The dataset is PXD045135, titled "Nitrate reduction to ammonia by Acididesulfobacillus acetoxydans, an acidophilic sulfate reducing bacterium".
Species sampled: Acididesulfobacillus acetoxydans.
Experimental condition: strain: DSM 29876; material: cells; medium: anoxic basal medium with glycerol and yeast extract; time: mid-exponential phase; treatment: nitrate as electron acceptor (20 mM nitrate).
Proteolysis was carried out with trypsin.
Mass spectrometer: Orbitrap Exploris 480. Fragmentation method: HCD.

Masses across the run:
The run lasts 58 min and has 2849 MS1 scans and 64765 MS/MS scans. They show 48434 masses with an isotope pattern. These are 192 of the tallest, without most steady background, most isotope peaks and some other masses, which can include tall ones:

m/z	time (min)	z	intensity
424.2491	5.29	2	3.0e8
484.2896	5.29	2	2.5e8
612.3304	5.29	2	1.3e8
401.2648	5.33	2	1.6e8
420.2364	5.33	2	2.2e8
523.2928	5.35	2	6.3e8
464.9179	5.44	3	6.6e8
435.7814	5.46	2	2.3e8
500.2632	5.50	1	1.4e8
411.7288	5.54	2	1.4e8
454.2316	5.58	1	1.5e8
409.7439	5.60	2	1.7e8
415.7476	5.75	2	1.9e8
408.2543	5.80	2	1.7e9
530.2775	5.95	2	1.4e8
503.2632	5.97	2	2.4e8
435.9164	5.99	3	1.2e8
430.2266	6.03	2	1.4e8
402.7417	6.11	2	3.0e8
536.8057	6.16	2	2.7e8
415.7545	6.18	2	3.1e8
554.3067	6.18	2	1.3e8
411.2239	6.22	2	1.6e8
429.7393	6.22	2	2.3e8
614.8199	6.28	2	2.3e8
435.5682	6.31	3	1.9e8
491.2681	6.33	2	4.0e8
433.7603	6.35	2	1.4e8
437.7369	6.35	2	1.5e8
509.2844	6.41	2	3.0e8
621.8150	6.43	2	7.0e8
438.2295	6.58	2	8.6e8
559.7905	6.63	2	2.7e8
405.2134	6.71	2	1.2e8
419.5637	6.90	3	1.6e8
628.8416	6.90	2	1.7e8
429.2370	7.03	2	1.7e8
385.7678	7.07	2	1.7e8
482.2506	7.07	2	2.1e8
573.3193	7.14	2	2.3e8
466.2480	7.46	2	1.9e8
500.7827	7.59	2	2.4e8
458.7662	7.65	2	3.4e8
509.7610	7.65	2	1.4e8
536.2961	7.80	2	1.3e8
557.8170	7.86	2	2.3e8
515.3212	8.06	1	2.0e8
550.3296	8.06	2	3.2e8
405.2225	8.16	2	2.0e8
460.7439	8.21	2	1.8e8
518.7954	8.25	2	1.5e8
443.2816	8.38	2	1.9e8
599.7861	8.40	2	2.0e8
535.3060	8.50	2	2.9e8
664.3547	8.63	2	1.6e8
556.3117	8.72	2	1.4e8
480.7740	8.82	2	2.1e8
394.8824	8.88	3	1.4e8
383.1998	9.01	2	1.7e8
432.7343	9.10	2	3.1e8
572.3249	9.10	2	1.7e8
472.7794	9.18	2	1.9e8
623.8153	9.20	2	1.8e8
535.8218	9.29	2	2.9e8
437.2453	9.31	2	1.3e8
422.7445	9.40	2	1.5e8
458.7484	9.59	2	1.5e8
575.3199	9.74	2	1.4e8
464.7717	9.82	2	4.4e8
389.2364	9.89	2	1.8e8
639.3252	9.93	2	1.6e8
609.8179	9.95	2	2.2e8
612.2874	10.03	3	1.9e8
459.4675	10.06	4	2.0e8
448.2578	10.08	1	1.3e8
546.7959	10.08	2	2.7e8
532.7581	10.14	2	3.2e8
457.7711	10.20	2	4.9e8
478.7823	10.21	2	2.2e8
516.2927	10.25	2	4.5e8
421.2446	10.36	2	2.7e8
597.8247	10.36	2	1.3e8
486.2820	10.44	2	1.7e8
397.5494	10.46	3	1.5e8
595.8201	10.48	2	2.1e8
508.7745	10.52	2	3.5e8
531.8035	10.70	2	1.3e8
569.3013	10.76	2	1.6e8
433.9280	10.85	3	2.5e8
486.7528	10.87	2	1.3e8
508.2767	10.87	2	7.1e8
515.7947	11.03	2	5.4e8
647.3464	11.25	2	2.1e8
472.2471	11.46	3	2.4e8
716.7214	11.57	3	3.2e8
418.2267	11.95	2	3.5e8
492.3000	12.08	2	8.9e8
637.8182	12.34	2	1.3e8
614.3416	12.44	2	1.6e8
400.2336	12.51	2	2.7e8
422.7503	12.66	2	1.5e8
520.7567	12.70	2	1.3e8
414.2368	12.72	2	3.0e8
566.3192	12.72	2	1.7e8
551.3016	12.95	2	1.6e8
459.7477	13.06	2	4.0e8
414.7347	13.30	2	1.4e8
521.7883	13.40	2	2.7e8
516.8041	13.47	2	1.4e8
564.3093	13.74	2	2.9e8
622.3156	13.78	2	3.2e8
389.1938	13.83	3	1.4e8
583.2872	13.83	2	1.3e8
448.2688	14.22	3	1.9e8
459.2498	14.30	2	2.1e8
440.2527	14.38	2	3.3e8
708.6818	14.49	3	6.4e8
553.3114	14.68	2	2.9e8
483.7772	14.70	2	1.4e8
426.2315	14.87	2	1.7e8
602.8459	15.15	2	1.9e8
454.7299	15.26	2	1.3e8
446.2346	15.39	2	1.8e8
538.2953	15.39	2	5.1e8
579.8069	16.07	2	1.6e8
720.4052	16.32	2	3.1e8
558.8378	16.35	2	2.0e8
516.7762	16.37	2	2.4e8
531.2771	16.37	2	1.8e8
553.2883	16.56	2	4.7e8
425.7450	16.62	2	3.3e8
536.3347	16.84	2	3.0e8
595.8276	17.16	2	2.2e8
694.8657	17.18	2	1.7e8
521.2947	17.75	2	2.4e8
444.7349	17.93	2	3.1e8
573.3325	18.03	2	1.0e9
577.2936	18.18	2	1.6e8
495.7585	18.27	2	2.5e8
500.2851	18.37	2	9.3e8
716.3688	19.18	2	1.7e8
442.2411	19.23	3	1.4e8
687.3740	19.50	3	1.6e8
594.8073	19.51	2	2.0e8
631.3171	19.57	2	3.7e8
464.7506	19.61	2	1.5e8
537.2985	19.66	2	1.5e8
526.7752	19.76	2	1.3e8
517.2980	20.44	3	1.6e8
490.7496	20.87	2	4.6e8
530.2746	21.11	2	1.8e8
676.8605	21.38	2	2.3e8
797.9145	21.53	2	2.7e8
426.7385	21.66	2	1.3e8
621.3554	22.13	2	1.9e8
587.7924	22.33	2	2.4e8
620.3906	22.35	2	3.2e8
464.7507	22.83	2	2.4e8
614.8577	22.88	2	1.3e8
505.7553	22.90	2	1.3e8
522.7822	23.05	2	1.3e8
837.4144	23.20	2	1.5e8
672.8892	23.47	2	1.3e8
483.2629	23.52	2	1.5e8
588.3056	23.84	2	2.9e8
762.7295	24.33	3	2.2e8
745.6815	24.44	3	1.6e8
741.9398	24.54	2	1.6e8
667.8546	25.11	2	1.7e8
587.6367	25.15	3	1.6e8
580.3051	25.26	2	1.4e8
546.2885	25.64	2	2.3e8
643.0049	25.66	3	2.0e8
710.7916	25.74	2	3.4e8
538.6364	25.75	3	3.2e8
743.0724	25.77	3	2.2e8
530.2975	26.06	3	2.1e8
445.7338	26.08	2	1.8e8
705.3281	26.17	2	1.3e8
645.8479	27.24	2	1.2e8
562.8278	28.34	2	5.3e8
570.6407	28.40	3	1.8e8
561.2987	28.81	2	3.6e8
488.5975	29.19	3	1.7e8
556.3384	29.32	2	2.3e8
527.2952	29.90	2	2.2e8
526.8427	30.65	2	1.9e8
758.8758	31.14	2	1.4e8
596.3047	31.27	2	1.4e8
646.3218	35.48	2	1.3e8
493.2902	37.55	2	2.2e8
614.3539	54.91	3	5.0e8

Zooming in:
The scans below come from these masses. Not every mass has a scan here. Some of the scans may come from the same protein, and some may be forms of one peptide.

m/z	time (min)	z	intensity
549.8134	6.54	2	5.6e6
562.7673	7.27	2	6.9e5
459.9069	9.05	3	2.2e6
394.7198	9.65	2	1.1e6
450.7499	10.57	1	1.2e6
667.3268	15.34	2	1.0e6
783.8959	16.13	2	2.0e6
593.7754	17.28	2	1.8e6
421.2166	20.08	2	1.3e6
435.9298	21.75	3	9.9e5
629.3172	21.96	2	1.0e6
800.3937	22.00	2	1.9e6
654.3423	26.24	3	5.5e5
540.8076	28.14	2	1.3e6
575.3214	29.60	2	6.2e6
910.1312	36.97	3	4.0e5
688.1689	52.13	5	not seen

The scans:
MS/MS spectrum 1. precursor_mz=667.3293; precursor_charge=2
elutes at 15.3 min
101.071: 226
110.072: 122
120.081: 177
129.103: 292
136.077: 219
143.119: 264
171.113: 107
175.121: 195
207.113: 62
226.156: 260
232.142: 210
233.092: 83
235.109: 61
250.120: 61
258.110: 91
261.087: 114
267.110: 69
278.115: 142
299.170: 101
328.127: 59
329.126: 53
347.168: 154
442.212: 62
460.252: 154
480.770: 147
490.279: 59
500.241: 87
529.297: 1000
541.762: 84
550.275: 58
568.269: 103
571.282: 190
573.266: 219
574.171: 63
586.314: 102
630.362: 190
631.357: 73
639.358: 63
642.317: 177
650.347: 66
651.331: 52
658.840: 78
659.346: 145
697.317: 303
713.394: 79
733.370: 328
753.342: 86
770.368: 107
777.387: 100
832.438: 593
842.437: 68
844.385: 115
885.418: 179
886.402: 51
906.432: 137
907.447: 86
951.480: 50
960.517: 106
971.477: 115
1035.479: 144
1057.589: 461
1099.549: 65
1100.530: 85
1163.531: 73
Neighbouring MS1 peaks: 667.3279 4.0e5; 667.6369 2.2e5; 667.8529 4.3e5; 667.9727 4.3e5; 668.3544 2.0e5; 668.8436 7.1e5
Candidate peptides: {"AVQEEM(ox)GLIDGR": 0.99}
What each peak is: 101.071 is immonium Q, 143.119 is a2, 171.113 is b2, 175.121 is y1, 232.142 is y2, 299.170 is b3, 347.168 is y3, 460.252 is y4, 573.266 is y10-H2O^2+, 630.362 is y6, 697.317 is b7-CH4SO, 713.394 is y7-CH4SO, 777.387 is y7, 842.437 is y8-CH4SO, 906.432 is y8, 971.477 is y9-CH4SO, 1035.479 is y9, 1163.531 is y10

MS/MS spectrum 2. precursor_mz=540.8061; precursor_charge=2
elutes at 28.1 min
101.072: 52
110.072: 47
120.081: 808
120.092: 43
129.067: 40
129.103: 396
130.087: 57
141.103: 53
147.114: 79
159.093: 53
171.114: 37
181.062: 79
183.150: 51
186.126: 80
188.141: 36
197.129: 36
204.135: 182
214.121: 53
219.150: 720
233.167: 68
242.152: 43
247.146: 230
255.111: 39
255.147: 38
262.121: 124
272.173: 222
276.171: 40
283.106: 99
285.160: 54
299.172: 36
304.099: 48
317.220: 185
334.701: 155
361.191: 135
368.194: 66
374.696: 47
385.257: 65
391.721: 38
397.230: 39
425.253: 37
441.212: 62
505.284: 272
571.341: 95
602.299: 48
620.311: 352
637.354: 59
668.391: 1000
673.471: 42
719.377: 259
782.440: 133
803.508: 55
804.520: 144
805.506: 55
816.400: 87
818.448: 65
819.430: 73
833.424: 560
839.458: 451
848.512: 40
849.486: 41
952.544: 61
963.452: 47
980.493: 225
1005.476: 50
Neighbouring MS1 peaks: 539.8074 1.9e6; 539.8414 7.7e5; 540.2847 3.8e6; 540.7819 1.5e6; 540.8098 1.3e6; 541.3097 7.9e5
Candidate peptides: {"GALGNPWLPR": 0.99}
What each peak is: 101.072 is a2, 129.067 is b2, 159.093 is immonium W, 242.152 is b3, 255.147 is y2-NH3, 272.173 is y2, 285.160 is int. LGN, 299.172 is b4, 334.701 is y5^2+, 385.257 is y3, 391.721 is y6^2+, 571.341 is y4, 668.391 is y5, 782.440 is y6, 839.458 is y7, 952.544 is y8
Probable second peptide in the scan: VFNVDGMLGK, 2+, precursor 540.28. Ions: 147.114 is y1, 204.135 is y2, 247.146 is b2, 317.220 is y3, 361.191 is b3, 505.284 is y5, 620.311 is y6, 719.377 is y7, 833.424 is y8, 980.493 is y9

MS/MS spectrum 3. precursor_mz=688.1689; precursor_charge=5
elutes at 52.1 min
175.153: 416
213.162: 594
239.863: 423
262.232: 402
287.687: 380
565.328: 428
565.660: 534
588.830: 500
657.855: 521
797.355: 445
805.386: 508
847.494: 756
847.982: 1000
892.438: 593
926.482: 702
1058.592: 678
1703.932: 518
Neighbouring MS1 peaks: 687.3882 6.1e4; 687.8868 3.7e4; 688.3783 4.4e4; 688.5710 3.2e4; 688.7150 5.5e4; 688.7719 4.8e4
Candidate peptides: none found

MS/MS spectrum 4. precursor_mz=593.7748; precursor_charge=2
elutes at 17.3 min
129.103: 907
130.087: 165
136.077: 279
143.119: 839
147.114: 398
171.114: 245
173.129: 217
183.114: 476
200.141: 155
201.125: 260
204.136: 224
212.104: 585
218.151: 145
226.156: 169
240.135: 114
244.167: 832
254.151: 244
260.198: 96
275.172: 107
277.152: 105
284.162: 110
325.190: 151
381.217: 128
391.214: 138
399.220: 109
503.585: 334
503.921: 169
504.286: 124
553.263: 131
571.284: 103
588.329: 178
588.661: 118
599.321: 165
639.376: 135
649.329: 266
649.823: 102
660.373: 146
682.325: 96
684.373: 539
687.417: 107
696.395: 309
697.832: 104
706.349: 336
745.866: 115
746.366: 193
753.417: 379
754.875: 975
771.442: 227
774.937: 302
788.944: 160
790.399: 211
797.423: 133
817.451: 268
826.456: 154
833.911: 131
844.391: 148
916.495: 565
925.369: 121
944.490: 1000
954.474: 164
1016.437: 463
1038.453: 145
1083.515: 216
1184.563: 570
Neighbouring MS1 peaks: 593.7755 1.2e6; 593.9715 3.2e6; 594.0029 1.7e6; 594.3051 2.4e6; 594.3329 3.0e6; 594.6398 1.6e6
Candidate peptides: {"GLGDYQGDYKA": 0.99}
What each peak is: 136.077 is immonium Y, 143.119 is a2, 171.114 is b2, 200.141 is a3, 201.125 is y2-NH3, 218.151 is y2, 381.217 is y3, 553.263 is y5, 844.391 is y7, 1016.437 is y9
Probable second peptide in the scan: GREDILPYPK, 2+, precursor 594.33. Ions: 147.114 is y1, 244.167 is y2, 504.286 is y4, 571.284 is b5, 684.373 is b6, 944.490 is b8

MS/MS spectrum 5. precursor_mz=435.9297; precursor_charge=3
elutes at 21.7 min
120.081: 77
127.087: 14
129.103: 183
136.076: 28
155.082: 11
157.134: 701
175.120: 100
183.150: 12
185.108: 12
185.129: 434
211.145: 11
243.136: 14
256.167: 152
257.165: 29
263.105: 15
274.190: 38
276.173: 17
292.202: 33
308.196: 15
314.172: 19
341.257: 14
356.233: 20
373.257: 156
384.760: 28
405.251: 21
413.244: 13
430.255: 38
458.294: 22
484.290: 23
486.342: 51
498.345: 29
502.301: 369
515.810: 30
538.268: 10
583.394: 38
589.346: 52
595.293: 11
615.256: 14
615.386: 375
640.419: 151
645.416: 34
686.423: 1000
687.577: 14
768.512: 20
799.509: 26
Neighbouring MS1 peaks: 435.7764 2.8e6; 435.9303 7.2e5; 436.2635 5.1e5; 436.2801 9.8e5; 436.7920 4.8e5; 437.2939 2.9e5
Candidate peptides: {"KFDFKGPIVVR": 0.99}
What each peak is: 120.081 is immonium F, 175.120 is y1, 257.165 is y2-NH3, 274.190 is y2, 276.173 is b2, 292.202 is y5^2+, 356.233 is y3-NH3, 373.257 is y3, 384.760 is y7^2+, 430.255 is p-NH3^3+, 458.294 is y8^2+, 486.342 is y4, 515.810 is y9^2+, 538.268 is b4, 583.394 is y5, 589.346 is y10^2+, 640.419 is y6, 768.512 is y7
Probable second peptide in the scan: ALALEVVR, 2+, precursor 435.78. Ions: 185.129 is b2, 256.167 is b3, 502.301 is y4, 615.386 is y5, 686.423 is y6, 799.509 is y7

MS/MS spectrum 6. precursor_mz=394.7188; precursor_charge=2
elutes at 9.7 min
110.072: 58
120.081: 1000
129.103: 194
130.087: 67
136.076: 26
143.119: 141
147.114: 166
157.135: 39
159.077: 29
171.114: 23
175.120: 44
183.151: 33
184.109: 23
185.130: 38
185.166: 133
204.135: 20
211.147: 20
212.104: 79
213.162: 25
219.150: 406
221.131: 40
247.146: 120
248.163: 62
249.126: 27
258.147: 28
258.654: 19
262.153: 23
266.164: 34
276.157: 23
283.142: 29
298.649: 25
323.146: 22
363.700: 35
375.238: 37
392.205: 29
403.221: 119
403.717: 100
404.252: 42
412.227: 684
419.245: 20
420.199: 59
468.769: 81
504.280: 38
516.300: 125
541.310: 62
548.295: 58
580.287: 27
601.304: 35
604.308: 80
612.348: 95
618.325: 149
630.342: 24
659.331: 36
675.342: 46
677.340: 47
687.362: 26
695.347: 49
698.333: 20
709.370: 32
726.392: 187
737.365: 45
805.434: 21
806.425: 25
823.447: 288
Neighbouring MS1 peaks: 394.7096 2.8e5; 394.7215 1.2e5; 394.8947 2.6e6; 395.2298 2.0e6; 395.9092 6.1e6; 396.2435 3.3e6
Candidate peptides: {"GLNEISR": 0.70, "LGNSEIR": 0.05}
What each peak is under the best match: 143.119 is a2, 171.114 is b2, 175.120 is y1, 262.153 is y2, 375.238 is y3, 504.280 is y4, 601.304 is y5-NH3, 618.325 is y5
Probable second peptide in the scan: FVIPNAHKEK, 3+, precursor 394.89. Ions: 147.114 is y1, 247.146 is b2, 276.157 is y2, 404.252 is y3, 541.310 is y4, 612.348 is y5, 726.392 is y6, 823.447 is y7

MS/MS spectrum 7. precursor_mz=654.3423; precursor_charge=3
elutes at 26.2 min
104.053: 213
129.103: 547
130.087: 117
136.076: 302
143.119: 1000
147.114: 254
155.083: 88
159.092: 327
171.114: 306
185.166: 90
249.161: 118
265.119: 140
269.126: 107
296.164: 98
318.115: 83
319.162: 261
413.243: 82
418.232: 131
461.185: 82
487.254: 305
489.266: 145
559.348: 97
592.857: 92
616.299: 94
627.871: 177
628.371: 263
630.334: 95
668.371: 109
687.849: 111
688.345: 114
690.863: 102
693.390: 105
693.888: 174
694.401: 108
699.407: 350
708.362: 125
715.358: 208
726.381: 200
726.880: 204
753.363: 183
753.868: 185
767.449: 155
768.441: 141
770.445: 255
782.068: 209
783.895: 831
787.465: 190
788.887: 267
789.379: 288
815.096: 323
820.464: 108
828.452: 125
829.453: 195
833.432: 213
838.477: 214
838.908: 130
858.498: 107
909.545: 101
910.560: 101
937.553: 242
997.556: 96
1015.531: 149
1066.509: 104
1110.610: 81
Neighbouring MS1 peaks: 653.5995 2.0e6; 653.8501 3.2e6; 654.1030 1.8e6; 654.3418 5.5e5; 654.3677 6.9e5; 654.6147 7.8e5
Candidate peptides: {"(pyro)-QALVDAETYREKLEQGK": 0.90}
What each peak is: 129.103 is y1-H2O, 130.087 is y1-NH3, 136.076 is immonium Y, 147.114 is y1, 155.083 is a2, 296.164 is b3, 690.863 is y11^2+, 726.381 is y12^2+, 726.880 is y12^2+ 13C, 783.895 is y13^2+, 833.432 is y14^2+
Probable second peptide in the scan: GIVVREPSVVAMDMDNKAPLAVGDK, 4+, precursor 653.60. Ions: 171.114 is b2, 319.162 is y3, 418.232 is y4, 699.407 is y7, 770.445 is y8, 937.553 is b9

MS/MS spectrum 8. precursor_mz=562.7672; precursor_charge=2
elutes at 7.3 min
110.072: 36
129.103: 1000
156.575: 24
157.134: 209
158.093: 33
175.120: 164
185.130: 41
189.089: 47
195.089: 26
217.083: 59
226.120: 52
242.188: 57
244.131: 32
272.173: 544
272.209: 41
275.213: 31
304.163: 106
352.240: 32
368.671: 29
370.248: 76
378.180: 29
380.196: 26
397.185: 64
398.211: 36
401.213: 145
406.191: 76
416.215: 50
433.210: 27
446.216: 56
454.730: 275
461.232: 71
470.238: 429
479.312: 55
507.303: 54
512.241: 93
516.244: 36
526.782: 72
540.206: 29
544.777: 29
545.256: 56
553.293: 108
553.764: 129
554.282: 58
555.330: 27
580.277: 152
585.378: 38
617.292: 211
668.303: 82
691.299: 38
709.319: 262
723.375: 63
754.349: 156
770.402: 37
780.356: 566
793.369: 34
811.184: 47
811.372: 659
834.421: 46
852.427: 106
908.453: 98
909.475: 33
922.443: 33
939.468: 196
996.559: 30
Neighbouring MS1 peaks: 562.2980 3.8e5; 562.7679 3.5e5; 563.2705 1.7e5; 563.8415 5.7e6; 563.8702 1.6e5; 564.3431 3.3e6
Candidate peptides: {"TDKAEFEER": 0.99}
What each peak is: 158.093 is y1-NH3, 175.120 is y1, 189.089 is a2, 217.083 is b2, 304.163 is y2, 416.215 is b4, 433.210 is y3, 446.216 is y7-NH3^2+, 454.730 is y7^2+, 512.241 is y8^2+, 545.256 is b5, 553.764 is p-H2O^2+, 580.277 is y4, 709.319 is y5, 780.356 is y6, 908.453 is y7

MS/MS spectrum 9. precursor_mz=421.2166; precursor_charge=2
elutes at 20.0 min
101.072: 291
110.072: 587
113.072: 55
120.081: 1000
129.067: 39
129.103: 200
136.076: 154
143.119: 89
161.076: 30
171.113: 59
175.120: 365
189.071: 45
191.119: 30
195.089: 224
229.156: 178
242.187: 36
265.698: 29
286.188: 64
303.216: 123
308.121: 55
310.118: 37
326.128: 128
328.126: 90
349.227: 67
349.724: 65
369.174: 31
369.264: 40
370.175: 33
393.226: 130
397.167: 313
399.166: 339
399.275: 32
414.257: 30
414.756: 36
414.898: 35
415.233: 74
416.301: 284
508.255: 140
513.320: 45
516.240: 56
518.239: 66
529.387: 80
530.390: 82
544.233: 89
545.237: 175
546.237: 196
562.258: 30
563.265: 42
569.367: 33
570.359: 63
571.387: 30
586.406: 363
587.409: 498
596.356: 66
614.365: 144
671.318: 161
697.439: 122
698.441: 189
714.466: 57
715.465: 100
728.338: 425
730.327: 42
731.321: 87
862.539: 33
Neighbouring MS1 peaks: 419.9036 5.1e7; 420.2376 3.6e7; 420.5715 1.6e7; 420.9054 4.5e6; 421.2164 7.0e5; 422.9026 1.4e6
Candidate peptides: {"LGYDFAR": 0.99}
What each peak is: 120.081 is immonium F, 136.076 is immonium Y, 143.119 is a2, 171.113 is b2, 175.120 is y1, 393.226 is y3, 508.255 is y4, 671.318 is y5, 728.338 is y6
Probable second peptide in the scan: HGMAFQGLLKR, 3+, precursor 419.90. Ions: 195.089 is b2, 303.216 is y2, 326.128 is b3, 397.167 is b4, 416.301 is y3, 529.387 is y4, 544.233 is b5, 586.406 is y5, 714.466 is y6

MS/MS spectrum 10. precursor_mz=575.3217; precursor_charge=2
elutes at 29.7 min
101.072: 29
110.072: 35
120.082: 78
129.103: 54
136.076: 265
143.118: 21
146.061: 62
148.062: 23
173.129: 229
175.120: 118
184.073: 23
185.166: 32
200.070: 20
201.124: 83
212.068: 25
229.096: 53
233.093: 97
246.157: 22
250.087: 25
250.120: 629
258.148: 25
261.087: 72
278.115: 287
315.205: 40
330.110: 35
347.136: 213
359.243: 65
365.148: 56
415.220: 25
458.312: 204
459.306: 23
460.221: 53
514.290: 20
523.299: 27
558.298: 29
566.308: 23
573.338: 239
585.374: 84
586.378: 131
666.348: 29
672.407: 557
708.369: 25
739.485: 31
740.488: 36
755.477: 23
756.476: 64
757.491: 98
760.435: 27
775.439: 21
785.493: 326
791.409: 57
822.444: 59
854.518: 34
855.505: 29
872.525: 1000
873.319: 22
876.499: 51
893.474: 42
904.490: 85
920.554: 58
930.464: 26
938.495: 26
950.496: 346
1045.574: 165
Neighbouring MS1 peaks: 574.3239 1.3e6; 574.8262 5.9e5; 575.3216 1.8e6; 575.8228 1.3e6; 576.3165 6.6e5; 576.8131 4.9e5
Candidate peptides: {"NYSIVDVIAR": 0.99}
What each peak is: 136.076 is immonium Y, 173.129 is int. SI-CO, 175.120 is y1, 201.124 is int. SI, 246.157 is y2, 250.120 is a2, 261.087 is b2-NH3, 278.115 is b2, 347.136 is b3-H2O, 359.243 is y3, 365.148 is b3, 415.220 is int. SIVD, 458.312 is y4, 460.221 is b4-H2O, 573.338 is y5, 672.407 is y6, 785.493 is y7, 854.518 is y8-H2O, 855.505 is y8-NH3, 872.525 is y8, 904.490 is b8

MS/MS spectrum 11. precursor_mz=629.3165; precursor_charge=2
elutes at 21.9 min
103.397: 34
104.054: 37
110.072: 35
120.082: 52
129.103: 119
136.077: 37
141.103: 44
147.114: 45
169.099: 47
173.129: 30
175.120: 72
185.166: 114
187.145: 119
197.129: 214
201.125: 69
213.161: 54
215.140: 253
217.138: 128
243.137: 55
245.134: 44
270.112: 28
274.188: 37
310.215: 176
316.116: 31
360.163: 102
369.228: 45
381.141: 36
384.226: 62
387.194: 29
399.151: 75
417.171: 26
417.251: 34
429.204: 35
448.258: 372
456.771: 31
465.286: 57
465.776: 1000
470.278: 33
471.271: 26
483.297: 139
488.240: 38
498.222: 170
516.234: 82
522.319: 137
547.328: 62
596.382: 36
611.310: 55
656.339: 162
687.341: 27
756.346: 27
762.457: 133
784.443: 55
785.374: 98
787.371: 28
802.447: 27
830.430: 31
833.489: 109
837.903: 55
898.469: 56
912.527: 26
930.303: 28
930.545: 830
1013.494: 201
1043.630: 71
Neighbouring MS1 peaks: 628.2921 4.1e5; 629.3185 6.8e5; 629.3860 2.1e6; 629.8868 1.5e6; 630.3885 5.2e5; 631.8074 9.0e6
Candidate peptides: {"MLDLEGETPPR": 0.99}
What each peak is: 104.054 is immonium M, 175.120 is y1, 217.138 is a2, 245.134 is b2, 360.163 is b3, 369.228 is y3, 470.278 is y4, 656.339 is y6, 785.374 is y7, 898.469 is y8, 1013.494 is y9
Probable second peptide in the scan: ITIPASKVPGFK, 2+, precursor 629.38. Ions: 147.114 is y1, 215.140 is b2, 448.258 is y4, 547.328 is y5, 762.457 is y7, 833.489 is y8, 930.545 is y9, 1043.630 is y10

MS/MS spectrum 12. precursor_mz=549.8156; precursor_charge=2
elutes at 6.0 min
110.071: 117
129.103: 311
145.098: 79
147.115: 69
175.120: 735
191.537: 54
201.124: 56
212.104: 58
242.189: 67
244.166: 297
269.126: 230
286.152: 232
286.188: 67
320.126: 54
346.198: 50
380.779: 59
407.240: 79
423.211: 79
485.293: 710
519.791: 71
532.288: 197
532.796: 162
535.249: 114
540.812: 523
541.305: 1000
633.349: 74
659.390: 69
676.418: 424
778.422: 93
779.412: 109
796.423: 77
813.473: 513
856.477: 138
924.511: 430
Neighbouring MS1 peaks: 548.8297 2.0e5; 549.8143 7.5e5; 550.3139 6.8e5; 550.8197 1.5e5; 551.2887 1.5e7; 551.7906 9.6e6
Candidate peptides: {"ERHPIYKR": 0.99}
What each peak is: 110.071 is immonium H, 175.120 is y1, 269.126 is b2-NH3, 286.152 is b2, 286.188 is y2-NH3, 407.240 is y6^2+, 423.211 is b3, 485.293 is y7^2+, 540.812 is p-H2O^2+, 541.305 is p-NH3^2+, 633.349 is b5, 659.390 is y5-NH3, 676.418 is y5, 796.423 is b6, 813.473 is y6, 924.511 is b7

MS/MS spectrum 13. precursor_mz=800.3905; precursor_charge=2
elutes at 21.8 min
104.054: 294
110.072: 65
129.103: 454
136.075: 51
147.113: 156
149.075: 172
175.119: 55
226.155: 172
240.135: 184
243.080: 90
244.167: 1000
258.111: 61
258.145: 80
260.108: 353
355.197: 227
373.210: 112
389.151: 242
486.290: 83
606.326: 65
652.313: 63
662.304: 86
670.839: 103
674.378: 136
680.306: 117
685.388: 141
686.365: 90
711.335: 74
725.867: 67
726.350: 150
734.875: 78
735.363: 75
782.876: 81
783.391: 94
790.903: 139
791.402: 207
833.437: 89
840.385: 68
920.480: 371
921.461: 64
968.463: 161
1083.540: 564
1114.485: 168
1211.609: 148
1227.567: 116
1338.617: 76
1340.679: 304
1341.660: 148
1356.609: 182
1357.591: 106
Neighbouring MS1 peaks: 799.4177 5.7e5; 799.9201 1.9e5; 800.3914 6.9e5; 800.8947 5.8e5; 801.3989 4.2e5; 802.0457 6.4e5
Candidate peptides: {"MQEKYSFAEIEPK": 0.99}
What each peak is: 104.054 is immonium M, 129.103 is y1-H2O, 136.075 is immonium Y, 147.113 is y1, 226.155 is y2-H2O, 240.135 is int. EK-H2O, 243.080 is b2-NH3, 244.167 is y2, 258.111 is int. QE, 258.145 is int. EK, 260.108 is b2, 355.197 is y3-H2O, 373.210 is y3, 389.151 is b3, 486.290 is y4, 606.326 is y10^2+, 652.313 is a5, 662.304 is b5-H2O, 670.839 is y11^2+, 680.306 is b5, 686.365 is y6, 725.867 is y12-H2O^2+, 726.350 is y12-NH3^2+, 734.875 is y12^2+, 833.437 is y7, 920.480 is y8, 1083.540 is y9, 1114.485 is b9, 1211.609 is y10, 1227.567 is b10, 1338.617 is b11-H2O, 1340.679 is y11, 1356.609 is b11

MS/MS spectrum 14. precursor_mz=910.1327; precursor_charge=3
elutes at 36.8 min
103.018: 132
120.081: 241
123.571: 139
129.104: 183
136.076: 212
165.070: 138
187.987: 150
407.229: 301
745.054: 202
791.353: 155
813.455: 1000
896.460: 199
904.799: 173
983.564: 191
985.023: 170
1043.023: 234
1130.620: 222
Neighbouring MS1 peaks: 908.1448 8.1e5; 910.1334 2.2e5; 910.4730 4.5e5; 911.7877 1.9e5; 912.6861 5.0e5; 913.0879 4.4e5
Candidate peptides: {"M(ox)QGYNVLHPIGWDAFGLPAENAAIK": 0.60}
What each peak is: 120.081 is immonium F, 129.104 is y1-H2O, 136.076 is immonium Y, 407.229 is y8^2+, 791.353 is b14-NH3^2+, 813.455 is y8, 983.564 is y10, 1130.620 is y11

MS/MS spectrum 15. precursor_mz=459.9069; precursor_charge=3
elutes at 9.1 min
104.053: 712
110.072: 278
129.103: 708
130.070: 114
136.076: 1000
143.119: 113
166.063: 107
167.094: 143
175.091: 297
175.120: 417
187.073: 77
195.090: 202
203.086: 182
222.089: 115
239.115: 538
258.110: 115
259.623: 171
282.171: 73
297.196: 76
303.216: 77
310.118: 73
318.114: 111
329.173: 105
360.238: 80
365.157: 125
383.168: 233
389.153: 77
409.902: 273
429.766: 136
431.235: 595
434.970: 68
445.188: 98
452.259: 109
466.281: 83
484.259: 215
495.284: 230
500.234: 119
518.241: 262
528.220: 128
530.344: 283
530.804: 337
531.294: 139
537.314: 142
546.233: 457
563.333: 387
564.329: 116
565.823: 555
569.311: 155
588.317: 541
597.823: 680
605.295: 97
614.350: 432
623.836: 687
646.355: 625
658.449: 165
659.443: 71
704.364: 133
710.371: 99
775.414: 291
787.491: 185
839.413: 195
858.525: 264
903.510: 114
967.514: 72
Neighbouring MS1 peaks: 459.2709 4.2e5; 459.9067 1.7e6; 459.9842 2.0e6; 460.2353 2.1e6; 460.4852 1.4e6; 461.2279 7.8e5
Candidate peptides: {"MADAMAEKGLGKR": 0.99}
What each peak is: 104.053 is immonium M, 175.091 is a2, 175.120 is y1, 203.086 is b2, 258.110 is int. ADA, 303.216 is y2, 318.114 is b3, 360.238 is y3, 389.153 is b4, 429.766 is y8^2+, 495.284 is y9^2+, 530.344 is y5, 530.804 is y10^2+, 588.317 is y11^2+, 623.836 is y12^2+, 658.449 is y6, 787.491 is y7, 858.525 is y8
Probable second peptide in the scan: THSGYPGGLKEM(ox)PYKR, 4+, precursor 459.98. Ions: 239.115 is b2, 383.168 is b4, 466.281 is y3, 546.233 is b5, 563.333 is y4, 710.371 is y5, 839.413 is y6, 967.514 is y7

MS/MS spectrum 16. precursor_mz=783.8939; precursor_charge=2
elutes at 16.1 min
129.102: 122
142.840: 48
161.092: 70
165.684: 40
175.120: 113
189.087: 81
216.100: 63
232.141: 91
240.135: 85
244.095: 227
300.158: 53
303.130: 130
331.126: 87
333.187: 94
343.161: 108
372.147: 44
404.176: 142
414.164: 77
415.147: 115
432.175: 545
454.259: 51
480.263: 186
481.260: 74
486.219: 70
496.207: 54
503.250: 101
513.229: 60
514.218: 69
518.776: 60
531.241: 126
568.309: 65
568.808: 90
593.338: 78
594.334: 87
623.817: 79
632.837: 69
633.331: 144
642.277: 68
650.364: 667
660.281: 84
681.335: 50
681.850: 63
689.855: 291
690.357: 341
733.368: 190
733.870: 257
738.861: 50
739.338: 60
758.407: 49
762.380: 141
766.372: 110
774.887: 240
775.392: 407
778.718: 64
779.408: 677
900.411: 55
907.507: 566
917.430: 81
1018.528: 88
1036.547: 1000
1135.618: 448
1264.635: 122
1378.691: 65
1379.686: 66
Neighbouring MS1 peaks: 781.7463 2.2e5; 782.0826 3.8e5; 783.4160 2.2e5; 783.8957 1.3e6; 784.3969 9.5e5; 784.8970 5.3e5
Candidate peptides: {"TSNEVEKEGLFTGR": 0.99}
What each peak is: 161.092 is a2, 175.120 is y1, 189.087 is b2, 216.100 is int. NE-CO, 232.141 is y2, 244.095 is int. NE, 300.158 is int. EGL, 303.130 is b3, 331.126 is int. SNE, 333.187 is y3, 343.161 is int. NEV, 404.176 is a4, 414.164 is b4-H2O, 415.147 is b4-NH3, 432.175 is b4, 454.259 is y8^2+, 480.263 is y4, 503.250 is a5, 513.229 is b5-H2O, 514.218 is b5-NH3, 518.776 is y9^2+, 531.241 is b5, 568.309 is y10^2+, 568.808 is y10^2+ 13C, 593.338 is y5, 623.817 is y11-H2O^2+, 632.837 is y11^2+, 633.331 is y6-NH3, 642.277 is b6-H2O, 650.364 is y6, 660.281 is b6, 681.335 is y12-NH3^2+, 689.855 is y12^2+, 690.357 is y12^2+ 13C, 733.368 is y13^2+, 733.870 is y13^2+ 13C, 762.380 is y7-NH3, 774.887 is p-H2O^2+, 775.392 is p-NH3^2+, 779.408 is y7, 900.411 is b8-NH3, 907.507 is y8, 917.430 is b8, 1018.528 is y9-H2O, 1036.547 is y9, 1135.618 is y10, 1264.635 is y11, 1378.691 is y12, 1379.686 is y12 13C

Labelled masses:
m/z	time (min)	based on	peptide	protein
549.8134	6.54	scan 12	ERHPIYKR	rpsQ
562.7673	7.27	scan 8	TDKAEFEER	MazG-like family (A0A8S0XUV9)
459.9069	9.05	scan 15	MADAMAEKGLGKR	leuS
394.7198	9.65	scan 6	GLNEISR (uncertain)	leuS, if the peptide is right
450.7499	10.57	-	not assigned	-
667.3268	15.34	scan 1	AVQEEM(ox)GLIDGR	AMP-binding enzyme C-terminal domain protein (A0A8S0W707)
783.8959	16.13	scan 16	TSNEVEKEGLFTGR	leuS
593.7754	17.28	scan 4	GLGDYQGDYKA	tRNA-dihydrouridine synthase (A0A8S0Y1T3)
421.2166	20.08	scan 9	LGYDFAR	MazG-like family (A0A8S0XUV9)
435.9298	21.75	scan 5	KFDFKGPIVVR	AMP-binding enzyme C-terminal domain protein (A0A8S0W707)
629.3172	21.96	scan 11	MLDLEGETPPR	tRNA-dihydrouridine synthase (A0A8S0Y1T3)
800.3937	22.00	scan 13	MQEKYSFAEIEPK	leuS
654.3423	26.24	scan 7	(pyro)-QALVDAETYREKLEQGK	Amidohydrolase (A0A8S0WMQ7)
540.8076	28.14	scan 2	GALGNPWLPR	tRNA-dihydrouridine synthase (A0A8S0Y1T3)
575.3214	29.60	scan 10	NYSIVDVIAR	leuS
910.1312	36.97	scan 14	M(ox)QGYNVLHPIGWDAFGLPAENAAIK (uncertain)	leuS, if the peptide is right
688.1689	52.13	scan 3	not assigned	-

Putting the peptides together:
- Scans 1 and 5: 2 peptides of AMP-binding enzyme C-terminal domain protein (DEACI_0511, A0A8S0W707). These scans cover residues 8-19 and 95-105 of its 127 residues.
- Scans 2, 4 and 11: 3 peptides of tRNA-dihydrouridine synthase (DEACI_0559, A0A8S0Y1T3). These scans cover residues 57-67, 226-235 and 315-325 of its 325 residues.
- Scans 8 and 9: 2 peptides of MazG-like family (DEACI_0415, A0A8S0XUV9). These scans cover residues 61-67 and 82-90 of its 105 residues.
- Scans 10, 13, 15 and 16: 4 peptides of Leucine--tRNA ligase (leuS, A0A8S0VVF4). These scans cover residues 1-13, 55-64, 297-310 and 405-417 of its 856 residues. Scans 6 and 14 may belong here too.